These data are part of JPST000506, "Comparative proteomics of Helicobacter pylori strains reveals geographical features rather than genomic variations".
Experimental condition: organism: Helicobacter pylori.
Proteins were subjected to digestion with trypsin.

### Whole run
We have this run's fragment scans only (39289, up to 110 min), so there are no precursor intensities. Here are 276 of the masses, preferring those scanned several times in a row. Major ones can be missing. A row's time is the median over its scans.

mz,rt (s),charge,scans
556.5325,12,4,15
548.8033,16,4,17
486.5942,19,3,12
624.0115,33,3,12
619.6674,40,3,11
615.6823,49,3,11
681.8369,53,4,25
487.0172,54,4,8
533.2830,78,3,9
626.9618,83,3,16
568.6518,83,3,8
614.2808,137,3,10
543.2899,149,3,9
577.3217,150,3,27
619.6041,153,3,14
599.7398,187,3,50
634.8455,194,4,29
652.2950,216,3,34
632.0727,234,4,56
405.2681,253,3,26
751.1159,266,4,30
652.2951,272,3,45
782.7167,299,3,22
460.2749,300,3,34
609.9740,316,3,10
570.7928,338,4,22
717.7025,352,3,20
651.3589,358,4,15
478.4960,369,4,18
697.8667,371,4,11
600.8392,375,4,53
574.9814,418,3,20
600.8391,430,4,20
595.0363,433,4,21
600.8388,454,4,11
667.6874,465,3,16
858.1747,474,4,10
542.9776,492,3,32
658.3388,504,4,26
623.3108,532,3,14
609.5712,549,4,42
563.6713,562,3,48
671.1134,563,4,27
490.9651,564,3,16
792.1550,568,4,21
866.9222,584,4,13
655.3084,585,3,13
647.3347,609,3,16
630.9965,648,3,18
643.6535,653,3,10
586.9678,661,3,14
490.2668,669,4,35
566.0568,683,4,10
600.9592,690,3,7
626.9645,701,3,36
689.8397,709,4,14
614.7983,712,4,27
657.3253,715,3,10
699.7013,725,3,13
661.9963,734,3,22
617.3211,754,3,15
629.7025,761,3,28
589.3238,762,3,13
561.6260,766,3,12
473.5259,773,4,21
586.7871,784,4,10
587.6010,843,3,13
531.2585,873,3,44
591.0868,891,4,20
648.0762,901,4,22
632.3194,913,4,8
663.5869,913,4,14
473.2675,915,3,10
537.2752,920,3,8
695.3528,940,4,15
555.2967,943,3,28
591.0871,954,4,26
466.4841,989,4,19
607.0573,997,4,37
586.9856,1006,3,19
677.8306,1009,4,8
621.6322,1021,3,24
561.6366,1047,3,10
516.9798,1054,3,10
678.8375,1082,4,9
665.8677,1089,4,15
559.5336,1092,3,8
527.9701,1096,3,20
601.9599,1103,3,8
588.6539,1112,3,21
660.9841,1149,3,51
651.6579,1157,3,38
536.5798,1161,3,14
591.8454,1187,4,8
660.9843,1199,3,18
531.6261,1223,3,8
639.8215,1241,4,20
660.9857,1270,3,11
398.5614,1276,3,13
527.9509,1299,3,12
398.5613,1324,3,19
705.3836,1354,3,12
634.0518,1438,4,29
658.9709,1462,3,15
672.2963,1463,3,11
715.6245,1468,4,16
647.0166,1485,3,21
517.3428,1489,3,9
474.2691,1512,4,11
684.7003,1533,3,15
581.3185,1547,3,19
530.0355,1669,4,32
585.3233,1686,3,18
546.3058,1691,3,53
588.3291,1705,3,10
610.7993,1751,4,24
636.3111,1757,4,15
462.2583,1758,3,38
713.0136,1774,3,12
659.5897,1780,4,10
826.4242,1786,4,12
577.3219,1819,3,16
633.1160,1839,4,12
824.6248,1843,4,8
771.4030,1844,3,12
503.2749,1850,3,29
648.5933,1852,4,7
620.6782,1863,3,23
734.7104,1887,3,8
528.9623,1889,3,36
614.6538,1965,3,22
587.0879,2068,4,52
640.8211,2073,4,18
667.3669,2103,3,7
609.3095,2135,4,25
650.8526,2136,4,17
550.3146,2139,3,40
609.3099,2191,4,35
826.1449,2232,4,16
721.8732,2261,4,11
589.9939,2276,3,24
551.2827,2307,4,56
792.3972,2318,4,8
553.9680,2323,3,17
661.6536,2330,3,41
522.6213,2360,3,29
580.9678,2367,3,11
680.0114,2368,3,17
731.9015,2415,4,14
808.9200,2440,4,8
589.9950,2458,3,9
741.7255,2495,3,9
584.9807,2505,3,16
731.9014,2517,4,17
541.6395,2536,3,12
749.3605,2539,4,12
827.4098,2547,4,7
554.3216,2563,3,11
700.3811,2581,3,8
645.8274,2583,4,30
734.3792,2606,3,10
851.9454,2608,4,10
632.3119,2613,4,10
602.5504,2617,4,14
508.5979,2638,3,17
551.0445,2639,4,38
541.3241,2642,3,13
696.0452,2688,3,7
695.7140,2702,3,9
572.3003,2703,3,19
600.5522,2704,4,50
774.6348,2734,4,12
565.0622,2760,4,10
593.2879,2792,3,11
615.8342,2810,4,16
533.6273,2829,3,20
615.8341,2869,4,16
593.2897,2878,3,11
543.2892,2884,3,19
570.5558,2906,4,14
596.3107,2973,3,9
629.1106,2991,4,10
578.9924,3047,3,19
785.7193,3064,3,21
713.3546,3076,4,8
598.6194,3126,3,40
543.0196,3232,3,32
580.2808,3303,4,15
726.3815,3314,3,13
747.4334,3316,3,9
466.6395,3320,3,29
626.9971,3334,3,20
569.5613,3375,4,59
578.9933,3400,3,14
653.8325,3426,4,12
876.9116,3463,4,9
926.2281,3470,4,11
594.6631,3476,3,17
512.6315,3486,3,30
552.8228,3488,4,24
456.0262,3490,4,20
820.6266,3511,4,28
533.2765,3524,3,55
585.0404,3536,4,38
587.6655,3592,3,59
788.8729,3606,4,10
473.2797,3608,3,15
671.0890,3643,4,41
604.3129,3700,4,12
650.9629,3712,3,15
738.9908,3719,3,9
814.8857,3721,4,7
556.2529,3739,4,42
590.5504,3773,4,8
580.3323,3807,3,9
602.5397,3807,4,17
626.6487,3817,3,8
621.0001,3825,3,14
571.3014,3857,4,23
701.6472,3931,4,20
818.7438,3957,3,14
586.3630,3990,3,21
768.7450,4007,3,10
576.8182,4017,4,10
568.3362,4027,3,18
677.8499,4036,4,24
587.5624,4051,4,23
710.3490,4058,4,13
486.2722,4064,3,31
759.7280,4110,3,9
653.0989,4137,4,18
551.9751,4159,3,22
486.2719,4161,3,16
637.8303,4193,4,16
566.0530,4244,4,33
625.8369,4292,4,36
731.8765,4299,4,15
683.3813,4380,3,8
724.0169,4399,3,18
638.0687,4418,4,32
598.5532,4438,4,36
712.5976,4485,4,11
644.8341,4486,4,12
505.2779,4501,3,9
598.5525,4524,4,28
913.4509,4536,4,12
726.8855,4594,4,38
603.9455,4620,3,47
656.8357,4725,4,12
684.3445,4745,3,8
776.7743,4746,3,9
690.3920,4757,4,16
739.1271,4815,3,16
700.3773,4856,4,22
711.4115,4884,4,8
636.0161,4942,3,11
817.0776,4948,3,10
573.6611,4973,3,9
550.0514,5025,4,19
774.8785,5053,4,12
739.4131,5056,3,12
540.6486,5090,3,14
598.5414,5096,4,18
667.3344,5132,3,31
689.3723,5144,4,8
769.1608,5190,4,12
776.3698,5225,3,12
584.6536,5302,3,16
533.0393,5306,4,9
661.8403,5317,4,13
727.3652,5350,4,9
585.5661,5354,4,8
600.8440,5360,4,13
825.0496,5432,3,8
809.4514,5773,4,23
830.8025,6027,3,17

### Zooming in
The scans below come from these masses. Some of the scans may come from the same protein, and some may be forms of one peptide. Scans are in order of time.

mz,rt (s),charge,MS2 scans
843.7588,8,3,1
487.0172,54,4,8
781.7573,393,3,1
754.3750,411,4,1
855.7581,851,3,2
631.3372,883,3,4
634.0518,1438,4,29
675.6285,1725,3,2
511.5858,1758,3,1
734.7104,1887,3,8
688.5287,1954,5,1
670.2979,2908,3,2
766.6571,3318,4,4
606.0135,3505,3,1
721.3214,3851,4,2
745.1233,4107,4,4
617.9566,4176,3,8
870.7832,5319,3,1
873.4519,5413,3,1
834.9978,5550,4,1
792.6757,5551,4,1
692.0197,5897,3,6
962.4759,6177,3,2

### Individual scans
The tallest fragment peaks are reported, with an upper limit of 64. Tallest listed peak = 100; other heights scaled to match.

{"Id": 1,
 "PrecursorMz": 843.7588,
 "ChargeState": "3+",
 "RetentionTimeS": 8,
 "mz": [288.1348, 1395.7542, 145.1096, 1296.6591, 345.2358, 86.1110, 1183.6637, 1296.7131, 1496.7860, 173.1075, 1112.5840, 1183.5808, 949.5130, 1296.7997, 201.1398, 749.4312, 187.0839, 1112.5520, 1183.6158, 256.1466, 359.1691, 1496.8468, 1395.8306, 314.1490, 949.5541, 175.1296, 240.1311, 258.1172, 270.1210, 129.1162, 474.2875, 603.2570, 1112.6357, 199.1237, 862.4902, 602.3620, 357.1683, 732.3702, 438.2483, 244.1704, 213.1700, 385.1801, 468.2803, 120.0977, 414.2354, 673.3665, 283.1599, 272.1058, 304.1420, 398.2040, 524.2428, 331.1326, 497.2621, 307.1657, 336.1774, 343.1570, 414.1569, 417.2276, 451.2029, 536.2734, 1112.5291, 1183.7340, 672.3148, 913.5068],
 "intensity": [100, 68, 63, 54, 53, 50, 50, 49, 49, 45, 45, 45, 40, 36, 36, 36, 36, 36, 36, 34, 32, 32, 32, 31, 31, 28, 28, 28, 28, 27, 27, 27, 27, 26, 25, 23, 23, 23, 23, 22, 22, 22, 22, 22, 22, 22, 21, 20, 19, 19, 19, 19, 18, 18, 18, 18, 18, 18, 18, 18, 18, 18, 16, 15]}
Fragment matches:
345.24,y3
474.29,y4
602.36,y5
749.43,y6
862.49,y7
949.55,y8
1112.64,y9
1183.66,y10
1296.71,y11
1395.83,y12
1496.85,y13
359.17,b4
1112.58,y22-H2O²⁺
270.12,b3-H2O
1112.55,b23-H2O²⁺
331.13,int. GDGT
129.12,Imm-R
Putative IDs:
#1 TADAAGDGTTTATVLAYSIFKEGLR, probability 90%
From: Chaperonin GroEL (groEL, P42383)

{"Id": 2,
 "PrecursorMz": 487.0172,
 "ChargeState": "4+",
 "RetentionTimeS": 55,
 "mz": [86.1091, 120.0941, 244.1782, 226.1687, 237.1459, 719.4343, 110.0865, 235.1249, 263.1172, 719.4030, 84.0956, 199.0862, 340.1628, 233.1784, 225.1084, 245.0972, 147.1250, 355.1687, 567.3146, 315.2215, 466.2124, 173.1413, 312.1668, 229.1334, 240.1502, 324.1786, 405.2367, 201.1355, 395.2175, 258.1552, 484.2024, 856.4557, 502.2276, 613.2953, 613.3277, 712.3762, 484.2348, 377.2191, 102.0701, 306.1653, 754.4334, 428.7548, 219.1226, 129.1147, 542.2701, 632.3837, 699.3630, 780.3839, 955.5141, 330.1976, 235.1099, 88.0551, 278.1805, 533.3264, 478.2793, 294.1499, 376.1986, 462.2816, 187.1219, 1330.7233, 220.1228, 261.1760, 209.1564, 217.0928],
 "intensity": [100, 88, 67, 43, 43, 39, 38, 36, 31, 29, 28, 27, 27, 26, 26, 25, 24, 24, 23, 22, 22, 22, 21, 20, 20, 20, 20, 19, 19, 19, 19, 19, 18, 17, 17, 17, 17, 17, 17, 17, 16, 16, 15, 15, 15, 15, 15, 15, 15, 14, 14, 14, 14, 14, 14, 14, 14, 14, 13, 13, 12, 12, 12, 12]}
Fragment matches:
462.28,y4
533.33,y5
632.38,y6
719.40,y7
856.46,y8
428.75,y8²⁺
955.51,y9
478.28,y9²⁺
1330.72,y12
613.33,b11²⁺
484.23,b5-NH3
712.38,b7-NH3
Putative IDs:
#1 KDLGSLDFIVHSVAFAPK via the M+1 peak, probability 55%
#2 QDLGSLDFIVHSVAFAPK via the M+1 peak, probability 30%
The fragments do not clearly separate these candidates.
From: Enoyl-[acyl-carrier-protein] reductase [NADH] FabI (fabI, O24990), if the peptide is right

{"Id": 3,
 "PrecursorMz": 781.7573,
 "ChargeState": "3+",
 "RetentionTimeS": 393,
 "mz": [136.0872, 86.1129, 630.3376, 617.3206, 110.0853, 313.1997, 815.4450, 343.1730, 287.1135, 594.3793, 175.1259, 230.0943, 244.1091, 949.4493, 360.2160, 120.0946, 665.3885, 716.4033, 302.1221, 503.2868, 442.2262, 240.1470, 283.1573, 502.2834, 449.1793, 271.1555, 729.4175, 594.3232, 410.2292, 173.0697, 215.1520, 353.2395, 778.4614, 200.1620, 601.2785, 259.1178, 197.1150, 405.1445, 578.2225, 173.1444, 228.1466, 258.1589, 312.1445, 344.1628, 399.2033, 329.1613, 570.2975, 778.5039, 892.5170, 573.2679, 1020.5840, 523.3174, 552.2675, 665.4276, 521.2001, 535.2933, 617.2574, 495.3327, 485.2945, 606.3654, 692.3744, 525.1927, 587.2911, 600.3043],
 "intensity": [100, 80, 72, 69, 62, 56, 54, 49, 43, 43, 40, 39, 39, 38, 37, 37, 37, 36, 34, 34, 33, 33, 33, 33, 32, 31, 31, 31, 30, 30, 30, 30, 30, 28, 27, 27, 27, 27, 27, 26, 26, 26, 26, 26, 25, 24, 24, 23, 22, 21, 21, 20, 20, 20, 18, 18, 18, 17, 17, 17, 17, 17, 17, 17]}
Fragment matches: -
Putative IDs: no reliable match

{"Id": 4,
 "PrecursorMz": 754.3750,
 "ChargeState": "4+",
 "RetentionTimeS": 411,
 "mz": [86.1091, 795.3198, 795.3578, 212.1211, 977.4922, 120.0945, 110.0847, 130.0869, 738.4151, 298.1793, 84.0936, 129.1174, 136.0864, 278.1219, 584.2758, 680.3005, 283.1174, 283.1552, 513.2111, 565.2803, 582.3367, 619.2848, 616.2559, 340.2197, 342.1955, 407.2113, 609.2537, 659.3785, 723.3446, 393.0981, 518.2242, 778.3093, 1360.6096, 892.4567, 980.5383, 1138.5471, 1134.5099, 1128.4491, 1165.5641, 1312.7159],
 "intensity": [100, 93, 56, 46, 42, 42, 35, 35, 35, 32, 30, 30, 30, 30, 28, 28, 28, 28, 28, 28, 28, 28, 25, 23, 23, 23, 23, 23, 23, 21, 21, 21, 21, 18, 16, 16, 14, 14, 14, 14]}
Fragment matches:
1165.56,y9
1312.72,y10
565.28,b4
283.16,b4²⁺
680.30,b5
795.36,b6
1134.51,b9
130.09,y1-NH3
778.31,b6-NH3
1360.61,b11-H2O
129.12,a1
Putative IDs:
#1 RFFNDDPIEIMPNIFYYQHSLNIK, probability 90%
From: a variant or close relative of Two-component regulator (BCM300_01308, A0A238GWL7)

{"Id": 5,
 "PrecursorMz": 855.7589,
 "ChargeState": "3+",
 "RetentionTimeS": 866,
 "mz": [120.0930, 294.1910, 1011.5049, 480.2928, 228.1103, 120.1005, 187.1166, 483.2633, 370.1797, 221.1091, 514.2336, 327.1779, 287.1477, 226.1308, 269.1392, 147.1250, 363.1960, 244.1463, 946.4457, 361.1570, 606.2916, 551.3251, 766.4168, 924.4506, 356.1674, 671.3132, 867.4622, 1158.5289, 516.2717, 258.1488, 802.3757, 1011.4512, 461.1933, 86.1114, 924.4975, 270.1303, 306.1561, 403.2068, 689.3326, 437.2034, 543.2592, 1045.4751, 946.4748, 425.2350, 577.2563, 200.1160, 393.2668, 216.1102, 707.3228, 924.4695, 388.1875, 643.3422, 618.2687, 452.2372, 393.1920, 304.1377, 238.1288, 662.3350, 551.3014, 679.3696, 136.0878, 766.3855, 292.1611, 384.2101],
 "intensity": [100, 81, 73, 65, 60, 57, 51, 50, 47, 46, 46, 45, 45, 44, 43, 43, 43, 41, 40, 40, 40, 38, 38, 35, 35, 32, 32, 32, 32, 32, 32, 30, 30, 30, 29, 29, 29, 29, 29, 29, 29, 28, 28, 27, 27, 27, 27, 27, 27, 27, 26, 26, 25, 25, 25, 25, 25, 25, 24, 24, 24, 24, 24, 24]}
Fragment matches:
294.19,y2
393.27,y3
480.29,y4
551.33,y5
679.37,y6
766.42,y7
867.46,y8
924.47,y9
1011.50,y10
606.29,b6
707.32,b7
662.34,y6-NH3
425.24,y8-H2O²⁺
689.33,b7-H2O
946.47,b10-H2O
292.16,a3
258.15,int. VSA
388.19,int. SAQT
Putative IDs:
#1 YGVSAQTIGSVVSSAFSGTSQASVFK, probability 90%
From: Acriflavin resistance protein (BB413_05725, A0A2A6XGJ0)

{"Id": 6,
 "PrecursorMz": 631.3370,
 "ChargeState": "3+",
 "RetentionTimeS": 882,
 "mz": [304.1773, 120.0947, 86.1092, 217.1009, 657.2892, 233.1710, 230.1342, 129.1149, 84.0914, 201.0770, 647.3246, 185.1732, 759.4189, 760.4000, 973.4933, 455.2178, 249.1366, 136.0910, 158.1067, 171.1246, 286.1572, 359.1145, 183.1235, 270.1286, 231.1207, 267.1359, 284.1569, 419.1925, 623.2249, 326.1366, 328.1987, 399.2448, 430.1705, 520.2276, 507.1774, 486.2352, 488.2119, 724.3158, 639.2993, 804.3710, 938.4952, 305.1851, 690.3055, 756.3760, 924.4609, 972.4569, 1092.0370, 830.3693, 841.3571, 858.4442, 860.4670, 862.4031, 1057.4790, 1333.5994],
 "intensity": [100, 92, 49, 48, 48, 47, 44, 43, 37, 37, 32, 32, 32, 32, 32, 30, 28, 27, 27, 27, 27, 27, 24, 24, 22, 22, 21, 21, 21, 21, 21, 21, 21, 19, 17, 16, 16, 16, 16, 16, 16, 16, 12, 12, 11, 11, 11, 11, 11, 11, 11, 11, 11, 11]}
Fragment matches: -
Putative IDs: no peptide assigned

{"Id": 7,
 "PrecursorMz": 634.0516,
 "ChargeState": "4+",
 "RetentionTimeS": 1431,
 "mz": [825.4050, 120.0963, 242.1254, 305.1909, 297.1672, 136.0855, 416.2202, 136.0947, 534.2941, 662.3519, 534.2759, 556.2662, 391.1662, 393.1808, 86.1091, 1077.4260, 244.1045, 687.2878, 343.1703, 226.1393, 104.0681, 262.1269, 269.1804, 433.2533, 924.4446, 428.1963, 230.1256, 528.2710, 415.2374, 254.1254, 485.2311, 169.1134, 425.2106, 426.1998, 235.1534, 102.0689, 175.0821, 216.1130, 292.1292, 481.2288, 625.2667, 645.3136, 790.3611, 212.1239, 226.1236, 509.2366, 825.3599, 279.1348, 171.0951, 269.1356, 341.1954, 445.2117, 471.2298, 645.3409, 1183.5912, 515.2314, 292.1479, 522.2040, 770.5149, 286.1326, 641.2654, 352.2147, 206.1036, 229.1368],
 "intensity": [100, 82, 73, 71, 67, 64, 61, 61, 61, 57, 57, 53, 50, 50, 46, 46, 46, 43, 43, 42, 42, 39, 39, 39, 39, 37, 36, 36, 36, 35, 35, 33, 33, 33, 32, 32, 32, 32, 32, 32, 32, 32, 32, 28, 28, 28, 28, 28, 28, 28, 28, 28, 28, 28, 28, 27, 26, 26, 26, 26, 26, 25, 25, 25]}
Fragment matches:
305.19,y3
433.25,y4
534.29,y5
662.35,y6
825.41,y7
924.44,y8
1183.59,y11
343.17,b4
471.23,b6
415.24,y4-H2O
416.22,y4-NH3
645.31,y6-NH3
254.13,b3-H2O
641.27,b8-H2O
226.12,int. PAG
391.17,int. FNE
393.18,int. YQT
428.20,int. PAGAM
522.20,int. MFNE
Putative IDs:
#1 SSPAGAMGAMFNEVTSAVYQTQGTK, probability 90%
From: 2-oxoacid:ferredoxin oxidoreductase subunit alpha (RGC53_05220, A0A293SDE7)

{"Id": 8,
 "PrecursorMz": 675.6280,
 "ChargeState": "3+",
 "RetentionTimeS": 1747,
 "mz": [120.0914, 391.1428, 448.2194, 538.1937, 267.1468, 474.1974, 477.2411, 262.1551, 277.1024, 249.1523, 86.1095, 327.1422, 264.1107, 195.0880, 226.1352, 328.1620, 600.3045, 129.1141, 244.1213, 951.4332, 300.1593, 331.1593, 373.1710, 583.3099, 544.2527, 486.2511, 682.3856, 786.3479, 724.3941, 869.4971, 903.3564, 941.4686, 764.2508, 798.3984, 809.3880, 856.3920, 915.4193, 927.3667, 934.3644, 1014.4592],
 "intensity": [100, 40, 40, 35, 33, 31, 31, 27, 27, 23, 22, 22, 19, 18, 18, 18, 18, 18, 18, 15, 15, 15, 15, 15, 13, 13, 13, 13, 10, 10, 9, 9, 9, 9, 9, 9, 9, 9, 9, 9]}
Fragment matches:
448.22,y4
951.43,y8
391.14,b3
538.19,b4
927.37,b7
244.12,y2-H2O
373.17,y3-H2O
544.25,y5-NH3
786.35,y7-H2O
809.39,y13-NH3²⁺
474.20,b4-CH4SO
300.16,int. IGE
Putative IDs:
#1 M(ox)ENFFNQFFENIGEDK, probability 90%
From: GTP cyclohydrolase 1 (folE, A0AB37UZM5)

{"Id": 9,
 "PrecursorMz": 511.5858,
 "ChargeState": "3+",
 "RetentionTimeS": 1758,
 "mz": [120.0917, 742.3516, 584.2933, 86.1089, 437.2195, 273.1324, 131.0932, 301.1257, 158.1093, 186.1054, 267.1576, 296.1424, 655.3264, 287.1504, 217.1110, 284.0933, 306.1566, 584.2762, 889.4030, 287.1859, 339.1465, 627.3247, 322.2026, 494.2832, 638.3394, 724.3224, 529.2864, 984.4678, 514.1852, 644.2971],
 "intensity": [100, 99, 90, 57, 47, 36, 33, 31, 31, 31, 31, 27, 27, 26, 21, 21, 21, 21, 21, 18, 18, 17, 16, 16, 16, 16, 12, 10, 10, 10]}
Fragment matches:
437.22,y3
584.28,y4
655.33,y5
742.35,y6
889.40,y7
301.13,b3
644.30,b6
724.32,y6-H2O
984.47,y8-H2O
284.09,b3-NH3
514.19,b5-NH3
Putative IDs:
#1 NADVMLFSAFFRD, probability 99%
From: a variant or close relative of Oxidoreductase (AA973_04290, A0A1A9HB94)

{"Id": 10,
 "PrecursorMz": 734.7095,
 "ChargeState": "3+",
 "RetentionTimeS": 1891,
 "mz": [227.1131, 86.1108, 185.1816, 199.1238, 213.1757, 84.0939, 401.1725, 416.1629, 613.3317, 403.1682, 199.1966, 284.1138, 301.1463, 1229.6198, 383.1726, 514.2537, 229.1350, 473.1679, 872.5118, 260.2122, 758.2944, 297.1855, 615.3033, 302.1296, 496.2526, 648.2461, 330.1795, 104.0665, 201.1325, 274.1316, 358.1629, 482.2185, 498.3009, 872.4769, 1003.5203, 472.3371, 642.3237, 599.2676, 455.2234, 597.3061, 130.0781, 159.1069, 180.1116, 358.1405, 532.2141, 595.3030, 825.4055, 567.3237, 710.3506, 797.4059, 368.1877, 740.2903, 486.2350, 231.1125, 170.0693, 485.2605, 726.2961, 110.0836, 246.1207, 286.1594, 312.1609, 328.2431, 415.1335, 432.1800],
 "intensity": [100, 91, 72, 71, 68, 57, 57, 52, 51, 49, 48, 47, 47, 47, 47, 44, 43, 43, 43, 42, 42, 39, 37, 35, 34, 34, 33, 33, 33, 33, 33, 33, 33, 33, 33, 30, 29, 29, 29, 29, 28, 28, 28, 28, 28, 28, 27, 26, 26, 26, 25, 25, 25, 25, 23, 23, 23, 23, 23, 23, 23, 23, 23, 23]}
Fragment matches: -
Putative IDs: unidentified

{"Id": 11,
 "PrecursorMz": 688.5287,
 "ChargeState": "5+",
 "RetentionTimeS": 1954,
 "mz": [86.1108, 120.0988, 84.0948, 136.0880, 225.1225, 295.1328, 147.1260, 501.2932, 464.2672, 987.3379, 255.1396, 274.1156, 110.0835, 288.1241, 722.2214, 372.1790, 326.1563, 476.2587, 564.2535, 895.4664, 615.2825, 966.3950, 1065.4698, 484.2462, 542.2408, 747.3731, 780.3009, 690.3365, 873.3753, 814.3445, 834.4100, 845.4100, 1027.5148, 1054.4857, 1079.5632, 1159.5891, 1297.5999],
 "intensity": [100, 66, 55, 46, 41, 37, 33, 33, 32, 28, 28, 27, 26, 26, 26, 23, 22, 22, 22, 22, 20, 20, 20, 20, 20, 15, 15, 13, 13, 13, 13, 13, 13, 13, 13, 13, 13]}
Fragment matches: -
Putative IDs: not identified

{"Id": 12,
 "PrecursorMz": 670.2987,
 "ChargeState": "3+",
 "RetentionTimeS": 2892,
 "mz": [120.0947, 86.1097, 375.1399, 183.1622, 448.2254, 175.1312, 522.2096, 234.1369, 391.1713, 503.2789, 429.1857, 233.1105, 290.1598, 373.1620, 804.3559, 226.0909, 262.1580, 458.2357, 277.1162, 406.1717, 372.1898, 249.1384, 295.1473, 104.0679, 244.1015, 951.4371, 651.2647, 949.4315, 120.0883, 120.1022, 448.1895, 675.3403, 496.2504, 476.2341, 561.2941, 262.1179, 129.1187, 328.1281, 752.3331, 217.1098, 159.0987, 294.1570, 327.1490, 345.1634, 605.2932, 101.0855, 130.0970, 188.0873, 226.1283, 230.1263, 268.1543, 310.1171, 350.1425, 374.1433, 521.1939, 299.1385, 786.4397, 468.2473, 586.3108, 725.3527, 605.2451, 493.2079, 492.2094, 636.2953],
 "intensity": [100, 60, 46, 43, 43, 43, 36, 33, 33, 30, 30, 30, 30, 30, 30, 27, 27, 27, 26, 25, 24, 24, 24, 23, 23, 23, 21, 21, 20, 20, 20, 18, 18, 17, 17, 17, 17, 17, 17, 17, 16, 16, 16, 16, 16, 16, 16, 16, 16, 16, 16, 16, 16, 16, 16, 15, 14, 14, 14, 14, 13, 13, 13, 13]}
Fragment matches:
391.17,y3
448.19,y4
561.29,y5
675.34,y6
804.36,y7
951.44,y8
476.23,y8²⁺
375.14,b3
522.21,b4
373.16,y3-H2O
374.14,y3-NH3
605.29,y10-NH3²⁺
651.26,b5-H2O
Putative IDs:
#1 MENFFNQFFENIGEDK, probability 99%
From: GTP cyclohydrolase 1 (folE, A0AB37UZM5)

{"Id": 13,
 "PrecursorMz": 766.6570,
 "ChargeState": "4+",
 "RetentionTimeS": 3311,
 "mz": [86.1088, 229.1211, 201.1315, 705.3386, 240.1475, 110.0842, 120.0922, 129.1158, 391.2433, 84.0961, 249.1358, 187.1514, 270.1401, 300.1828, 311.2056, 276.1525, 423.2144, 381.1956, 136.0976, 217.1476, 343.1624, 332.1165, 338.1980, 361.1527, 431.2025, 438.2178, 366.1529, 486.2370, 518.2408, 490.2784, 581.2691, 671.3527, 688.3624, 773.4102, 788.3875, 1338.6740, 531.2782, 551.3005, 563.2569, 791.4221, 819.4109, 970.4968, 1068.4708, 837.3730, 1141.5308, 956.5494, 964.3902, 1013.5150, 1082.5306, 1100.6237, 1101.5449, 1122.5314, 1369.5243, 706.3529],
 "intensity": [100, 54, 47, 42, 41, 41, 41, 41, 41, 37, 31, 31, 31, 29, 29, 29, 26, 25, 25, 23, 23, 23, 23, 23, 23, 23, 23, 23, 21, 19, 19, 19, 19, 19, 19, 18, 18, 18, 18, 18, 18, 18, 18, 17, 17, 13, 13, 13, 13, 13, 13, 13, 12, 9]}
Fragment matches: -
Putative IDs: not identified

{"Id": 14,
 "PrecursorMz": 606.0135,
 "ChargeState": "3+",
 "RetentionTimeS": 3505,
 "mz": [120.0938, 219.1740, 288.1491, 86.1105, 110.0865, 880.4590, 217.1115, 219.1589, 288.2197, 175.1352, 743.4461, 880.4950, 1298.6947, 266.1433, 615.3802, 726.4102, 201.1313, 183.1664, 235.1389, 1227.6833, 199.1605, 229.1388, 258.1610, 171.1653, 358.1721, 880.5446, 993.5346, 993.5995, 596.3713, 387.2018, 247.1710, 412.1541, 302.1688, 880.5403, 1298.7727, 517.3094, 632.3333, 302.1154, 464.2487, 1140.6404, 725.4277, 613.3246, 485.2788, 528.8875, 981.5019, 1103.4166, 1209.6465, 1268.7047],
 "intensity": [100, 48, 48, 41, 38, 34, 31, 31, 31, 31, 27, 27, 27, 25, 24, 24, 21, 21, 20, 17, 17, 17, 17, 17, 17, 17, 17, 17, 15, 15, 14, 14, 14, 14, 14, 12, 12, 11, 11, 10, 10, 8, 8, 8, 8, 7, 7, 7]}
Fragment matches:
615.38,y5
743.45,y6
880.50,y7
993.60,y8
1140.64,y9
1227.68,y10
1298.69,y11
725.43,y6-H2O
726.41,y6-NH3
1209.65,y10-H2O
229.14,b2-H2O
387.20,b4-H2O
Putative IDs:
#1 VFSAIASFLHQVVELR, probability 90%
From: a variant or close relative of NADH-quinone oxidoreductase subunit L (DD776_07020, A0A496J9S4)

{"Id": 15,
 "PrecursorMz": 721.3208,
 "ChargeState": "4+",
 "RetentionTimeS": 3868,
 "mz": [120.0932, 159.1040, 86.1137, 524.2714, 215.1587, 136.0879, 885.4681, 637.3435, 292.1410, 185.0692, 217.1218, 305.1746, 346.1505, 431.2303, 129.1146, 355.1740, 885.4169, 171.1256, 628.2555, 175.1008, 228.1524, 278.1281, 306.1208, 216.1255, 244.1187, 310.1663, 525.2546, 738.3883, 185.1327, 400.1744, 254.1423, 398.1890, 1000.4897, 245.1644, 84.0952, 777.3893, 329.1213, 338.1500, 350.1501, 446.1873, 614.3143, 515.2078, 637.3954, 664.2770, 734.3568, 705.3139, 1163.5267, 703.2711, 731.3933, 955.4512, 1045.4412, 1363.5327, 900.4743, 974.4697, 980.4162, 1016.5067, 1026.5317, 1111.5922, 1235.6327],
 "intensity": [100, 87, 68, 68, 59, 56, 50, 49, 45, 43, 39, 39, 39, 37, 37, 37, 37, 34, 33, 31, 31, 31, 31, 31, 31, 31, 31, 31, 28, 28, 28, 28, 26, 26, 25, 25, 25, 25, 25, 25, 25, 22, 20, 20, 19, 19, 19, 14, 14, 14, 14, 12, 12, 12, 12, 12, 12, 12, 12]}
Fragment matches:
524.27,y4
637.34,y5
738.39,y6
885.47,y7
1000.49,y8
1163.53,y9
628.26,b6-H2O
129.11,Imm-R
Putative IDs:
#1 DSGWISLC(cam)TC(cam)NPQEAYDFTLMAFR, probability 90%
From: a variant or close relative of 2-oxoacid:ferredoxin oxidoreductase subunit alpha (RGC53_05220, A0A293SDE7)

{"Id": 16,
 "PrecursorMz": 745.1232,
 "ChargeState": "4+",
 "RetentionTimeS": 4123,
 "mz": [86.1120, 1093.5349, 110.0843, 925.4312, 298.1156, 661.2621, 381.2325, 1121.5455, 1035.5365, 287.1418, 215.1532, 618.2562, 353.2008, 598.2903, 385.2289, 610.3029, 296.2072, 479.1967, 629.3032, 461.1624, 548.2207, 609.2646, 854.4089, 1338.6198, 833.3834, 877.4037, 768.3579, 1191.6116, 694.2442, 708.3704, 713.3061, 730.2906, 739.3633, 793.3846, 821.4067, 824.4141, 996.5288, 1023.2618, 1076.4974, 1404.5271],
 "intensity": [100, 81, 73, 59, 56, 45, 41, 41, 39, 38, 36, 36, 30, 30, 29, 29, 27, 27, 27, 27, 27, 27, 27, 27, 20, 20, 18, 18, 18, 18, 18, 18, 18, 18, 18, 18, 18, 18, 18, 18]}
Fragment matches:
610.30,y5
824.41,y7
925.43,y8
996.53,y9
1093.53,y10
694.24,b6
1191.61,b11
1338.62,b12
479.20,y4-NH3
1076.50,y10-NH3
461.16,b4-H2O
Putative IDs:
#1 FDTDSQAIISLFVSSSSVPATTLNDYAK, probability 90%
From: Acriflavin resistance protein (BB413_05725, A0A2A6XGJ0)

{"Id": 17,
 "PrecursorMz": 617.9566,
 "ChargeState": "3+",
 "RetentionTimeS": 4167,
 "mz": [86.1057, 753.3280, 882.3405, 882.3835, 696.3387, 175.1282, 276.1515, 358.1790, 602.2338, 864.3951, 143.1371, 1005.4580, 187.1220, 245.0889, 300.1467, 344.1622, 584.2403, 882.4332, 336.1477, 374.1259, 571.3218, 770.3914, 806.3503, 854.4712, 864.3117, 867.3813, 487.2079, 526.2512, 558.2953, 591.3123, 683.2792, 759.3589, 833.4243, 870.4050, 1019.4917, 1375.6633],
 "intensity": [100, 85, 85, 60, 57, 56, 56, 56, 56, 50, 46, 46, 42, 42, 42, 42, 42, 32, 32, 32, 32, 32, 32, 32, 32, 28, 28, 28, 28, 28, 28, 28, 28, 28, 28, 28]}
Fragment matches: -
Putative IDs: unidentified

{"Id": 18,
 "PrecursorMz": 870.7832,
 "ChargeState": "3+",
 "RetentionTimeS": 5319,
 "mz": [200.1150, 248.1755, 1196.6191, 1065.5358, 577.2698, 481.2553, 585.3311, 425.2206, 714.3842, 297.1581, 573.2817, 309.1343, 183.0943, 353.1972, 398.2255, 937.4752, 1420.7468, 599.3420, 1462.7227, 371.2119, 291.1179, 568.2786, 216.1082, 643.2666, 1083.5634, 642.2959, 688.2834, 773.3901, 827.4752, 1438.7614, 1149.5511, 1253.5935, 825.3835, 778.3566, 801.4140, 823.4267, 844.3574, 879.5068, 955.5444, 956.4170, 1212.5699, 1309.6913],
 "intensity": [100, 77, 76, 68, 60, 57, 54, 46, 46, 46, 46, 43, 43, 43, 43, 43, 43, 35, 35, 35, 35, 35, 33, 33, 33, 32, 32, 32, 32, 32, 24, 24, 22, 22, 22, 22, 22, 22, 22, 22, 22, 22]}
Fragment matches:
585.33,y5
714.38,y6
827.48,y7
955.54,y8
1083.56,y9
1196.62,y10
1309.69,y11
1438.76,y12
1149.55,y20²⁺
937.48,y8-H2O
1065.54,y9-H2O
1420.75,y12-H2O
Putative IDs:
#1 AQLQNTVQSMAELLQQIEHSITK, probability 90%
From: a variant or close relative of Hop family outer membrane protein HopL (hopL, A0AAE7TR77)

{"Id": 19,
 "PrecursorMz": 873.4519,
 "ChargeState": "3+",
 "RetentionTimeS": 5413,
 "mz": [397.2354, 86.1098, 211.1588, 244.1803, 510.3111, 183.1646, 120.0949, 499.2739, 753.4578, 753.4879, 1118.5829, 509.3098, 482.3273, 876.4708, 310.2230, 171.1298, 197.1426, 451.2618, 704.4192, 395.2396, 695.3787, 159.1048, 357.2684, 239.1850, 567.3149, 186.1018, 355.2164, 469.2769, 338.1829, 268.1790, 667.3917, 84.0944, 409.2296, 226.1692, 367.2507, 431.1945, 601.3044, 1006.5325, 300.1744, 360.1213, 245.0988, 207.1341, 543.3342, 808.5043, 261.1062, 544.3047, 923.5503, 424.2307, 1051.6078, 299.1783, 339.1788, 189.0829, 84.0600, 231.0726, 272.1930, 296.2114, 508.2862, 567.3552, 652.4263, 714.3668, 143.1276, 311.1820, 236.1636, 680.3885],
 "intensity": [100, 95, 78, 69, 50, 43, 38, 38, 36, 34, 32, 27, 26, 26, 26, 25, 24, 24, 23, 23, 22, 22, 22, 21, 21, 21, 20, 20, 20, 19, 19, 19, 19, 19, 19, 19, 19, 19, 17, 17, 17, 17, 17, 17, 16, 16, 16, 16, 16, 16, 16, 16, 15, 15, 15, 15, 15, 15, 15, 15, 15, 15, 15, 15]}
Fragment matches:
543.33,y4
753.46,y6
923.55,y8
1051.61,y10
431.19,b4
601.30,b6
714.37,b7
Putative IDs:
#1 LGMELGLFSFDDEIGAGLPLWLPK, probability 90%
From: a variant or close relative of Threonine--tRNA ligase (thrS, P56071)

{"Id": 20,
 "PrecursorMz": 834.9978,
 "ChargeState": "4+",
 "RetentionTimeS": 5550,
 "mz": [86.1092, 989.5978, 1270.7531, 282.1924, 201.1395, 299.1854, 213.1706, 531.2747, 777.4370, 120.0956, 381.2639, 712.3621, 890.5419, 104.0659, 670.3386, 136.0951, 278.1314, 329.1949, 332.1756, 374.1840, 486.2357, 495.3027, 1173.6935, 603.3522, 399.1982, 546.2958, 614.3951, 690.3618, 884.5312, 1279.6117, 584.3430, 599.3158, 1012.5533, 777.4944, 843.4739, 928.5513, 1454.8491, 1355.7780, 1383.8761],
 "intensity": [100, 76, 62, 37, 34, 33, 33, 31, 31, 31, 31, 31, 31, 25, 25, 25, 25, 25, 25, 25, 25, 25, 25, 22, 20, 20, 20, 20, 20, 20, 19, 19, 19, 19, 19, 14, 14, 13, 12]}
Fragment matches:
614.40,y5
777.44,y6
890.54,y7
989.60,y8
495.30,y8²⁺
1173.69,y10
1270.75,y11
1383.88,y12
1454.85,y13
777.49,y14²⁺
531.27,b5
1012.55,b10
299.19,y5-NH3²⁺
399.20,b4-H2O
Putative IDs:
#1 AIMTNLALALKATGMGLLVAIPAIVIYNLLVR, probability 90%
From: Putative biopolymer transport protein ExbB-like 2 (HP_1445, O25986) (or a close relative)

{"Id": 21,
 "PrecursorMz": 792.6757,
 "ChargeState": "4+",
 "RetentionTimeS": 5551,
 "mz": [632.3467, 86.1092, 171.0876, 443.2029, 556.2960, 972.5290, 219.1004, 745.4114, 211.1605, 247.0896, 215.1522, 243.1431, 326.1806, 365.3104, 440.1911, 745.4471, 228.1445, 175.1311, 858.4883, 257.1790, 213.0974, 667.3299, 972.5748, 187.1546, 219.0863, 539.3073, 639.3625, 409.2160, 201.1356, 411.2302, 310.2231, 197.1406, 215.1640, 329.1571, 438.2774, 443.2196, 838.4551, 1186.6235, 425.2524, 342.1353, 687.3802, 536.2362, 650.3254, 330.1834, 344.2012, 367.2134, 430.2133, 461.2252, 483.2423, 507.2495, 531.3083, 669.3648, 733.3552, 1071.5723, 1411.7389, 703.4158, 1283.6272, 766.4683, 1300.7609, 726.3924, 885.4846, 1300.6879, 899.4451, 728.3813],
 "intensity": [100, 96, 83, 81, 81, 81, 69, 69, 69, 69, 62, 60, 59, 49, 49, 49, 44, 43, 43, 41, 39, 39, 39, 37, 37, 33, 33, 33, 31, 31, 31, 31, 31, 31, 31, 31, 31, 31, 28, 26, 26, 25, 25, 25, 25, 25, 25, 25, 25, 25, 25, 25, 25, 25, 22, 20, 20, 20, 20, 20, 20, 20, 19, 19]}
Fragment matches:
531.31,y4
632.35,y5
745.41,y6
858.49,y7
972.53,y8
1071.57,y9
1186.62,y10
1300.69,y11
687.38,b6
728.38,y6-NH3
1283.63,y11-NH3
1411.74,y12-NH3
342.14,b3-H2O
443.20,b4-H2O
556.30,b5-H2O
669.36,b6-H2O
899.45,b8-H2O
219.09,a2
667.33,int. PLVQND
Putative IDs:
#1 DMLTILETITDIAPLVQNDVNILTEQVR, probability 90%
From: Flagellar biosynthesis protein FlhA (flhA, O06758)

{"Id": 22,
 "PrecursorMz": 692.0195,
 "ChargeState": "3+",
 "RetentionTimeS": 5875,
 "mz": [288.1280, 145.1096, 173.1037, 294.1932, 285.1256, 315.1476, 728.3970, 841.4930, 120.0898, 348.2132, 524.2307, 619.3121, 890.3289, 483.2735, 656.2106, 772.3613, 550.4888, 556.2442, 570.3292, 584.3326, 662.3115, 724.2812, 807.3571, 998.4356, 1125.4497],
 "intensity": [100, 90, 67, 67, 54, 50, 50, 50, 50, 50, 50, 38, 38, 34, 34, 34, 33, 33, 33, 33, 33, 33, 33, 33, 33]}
Fragment matches: -
Putative IDs: no peptide assigned

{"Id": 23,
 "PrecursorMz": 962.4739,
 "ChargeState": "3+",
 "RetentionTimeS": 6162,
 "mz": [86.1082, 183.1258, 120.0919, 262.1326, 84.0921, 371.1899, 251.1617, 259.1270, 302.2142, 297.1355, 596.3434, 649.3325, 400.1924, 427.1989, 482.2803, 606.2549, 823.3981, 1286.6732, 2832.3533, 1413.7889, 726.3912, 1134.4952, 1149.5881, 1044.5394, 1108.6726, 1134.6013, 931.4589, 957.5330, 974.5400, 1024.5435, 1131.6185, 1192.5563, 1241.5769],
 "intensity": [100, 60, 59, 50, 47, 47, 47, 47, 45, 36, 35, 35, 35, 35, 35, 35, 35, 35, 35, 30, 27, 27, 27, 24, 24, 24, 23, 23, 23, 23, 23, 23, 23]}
Fragment matches: -
Putative IDs: unidentified

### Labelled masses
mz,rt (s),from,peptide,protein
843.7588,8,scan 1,TADAAGDGTTTATVLAYSIFKEGLR,groEL
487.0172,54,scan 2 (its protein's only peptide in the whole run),KDLGSLDFIVHSVAFAPK via the M+1 peak (uncertain),"fabI, if the peptide is right (rests on one peptide)"
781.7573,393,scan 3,unassigned,-
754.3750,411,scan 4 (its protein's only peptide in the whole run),RFFNDDPIEIMPNIFYYQHSLNIK,a variant or close relative of Two-component regulator (A0A238GWL7) (rests on one peptide)
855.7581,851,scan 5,YGVSAQTIGSVVSSAFSGTSQASVFK,Acriflavin resistance protein (A0A2A6XGJ0)
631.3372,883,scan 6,unassigned,-
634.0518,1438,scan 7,SSPAGAMGAMFNEVTSAVYQTQGTK,2-oxoacid:ferredoxin oxidoreductase subunit alpha (A0A293SDE7)
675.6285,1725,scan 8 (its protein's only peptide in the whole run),M(ox)ENFFNQFFENIGEDK,folE (rests on one peptide)
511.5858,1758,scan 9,NADVMLFSAFFRD,a variant or close relative of Oxidoreductase (A0A1A9HB94)
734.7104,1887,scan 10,unassigned,-
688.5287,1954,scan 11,unassigned,-
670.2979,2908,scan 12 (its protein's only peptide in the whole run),MENFFNQFFENIGEDK,folE (rests on one peptide)
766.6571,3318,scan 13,unassigned,-
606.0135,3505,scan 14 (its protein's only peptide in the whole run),VFSAIASFLHQVVELR,a variant or close relative of NADH-quinone oxidoreductase subunit L (A0A496J9S4) (rests on one peptide)
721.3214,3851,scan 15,DSGWISLC(cam)TC(cam)NPQEAYDFTLMAFR,a variant or close relative of 2-oxoacid:ferredoxin oxidoreductase subunit alpha (A0A293SDE7)
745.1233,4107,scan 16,FDTDSQAIISLFVSSSSVPATTLNDYAK,Acriflavin resistance protein (A0A2A6XGJ0)
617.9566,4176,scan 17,unassigned,-
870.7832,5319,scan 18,AQLQNTVQSMAELLQQIEHSITK,a variant or close relative of hopL
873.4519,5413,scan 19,LGMELGLFSFDDEIGAGLPLWLPK,a variant or close relative of thrS
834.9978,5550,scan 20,AIMTNLALALKATGMGLLVAIPAIVIYNLLVR,HP_1445 (or a close relative)
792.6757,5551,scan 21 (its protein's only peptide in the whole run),DMLTILETITDIAPLVQNDVNILTEQVR,flhA (rests on one peptide)
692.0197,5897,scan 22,unassigned,-
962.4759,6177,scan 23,unassigned,-

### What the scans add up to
- Scans 5 and 16: 2 peptides of Acriflavin resistance protein (BB413_05725, A0A2A6XGJ0). These scans cover residues 128-155 and 717-742 of its 1028 residues.
- Scans 7 and 15: 2 peptides of 2-oxoacid:ferredoxin oxidoreductase subunit alpha (RGC53_05220, A0A293SDE7) or of its close relatives.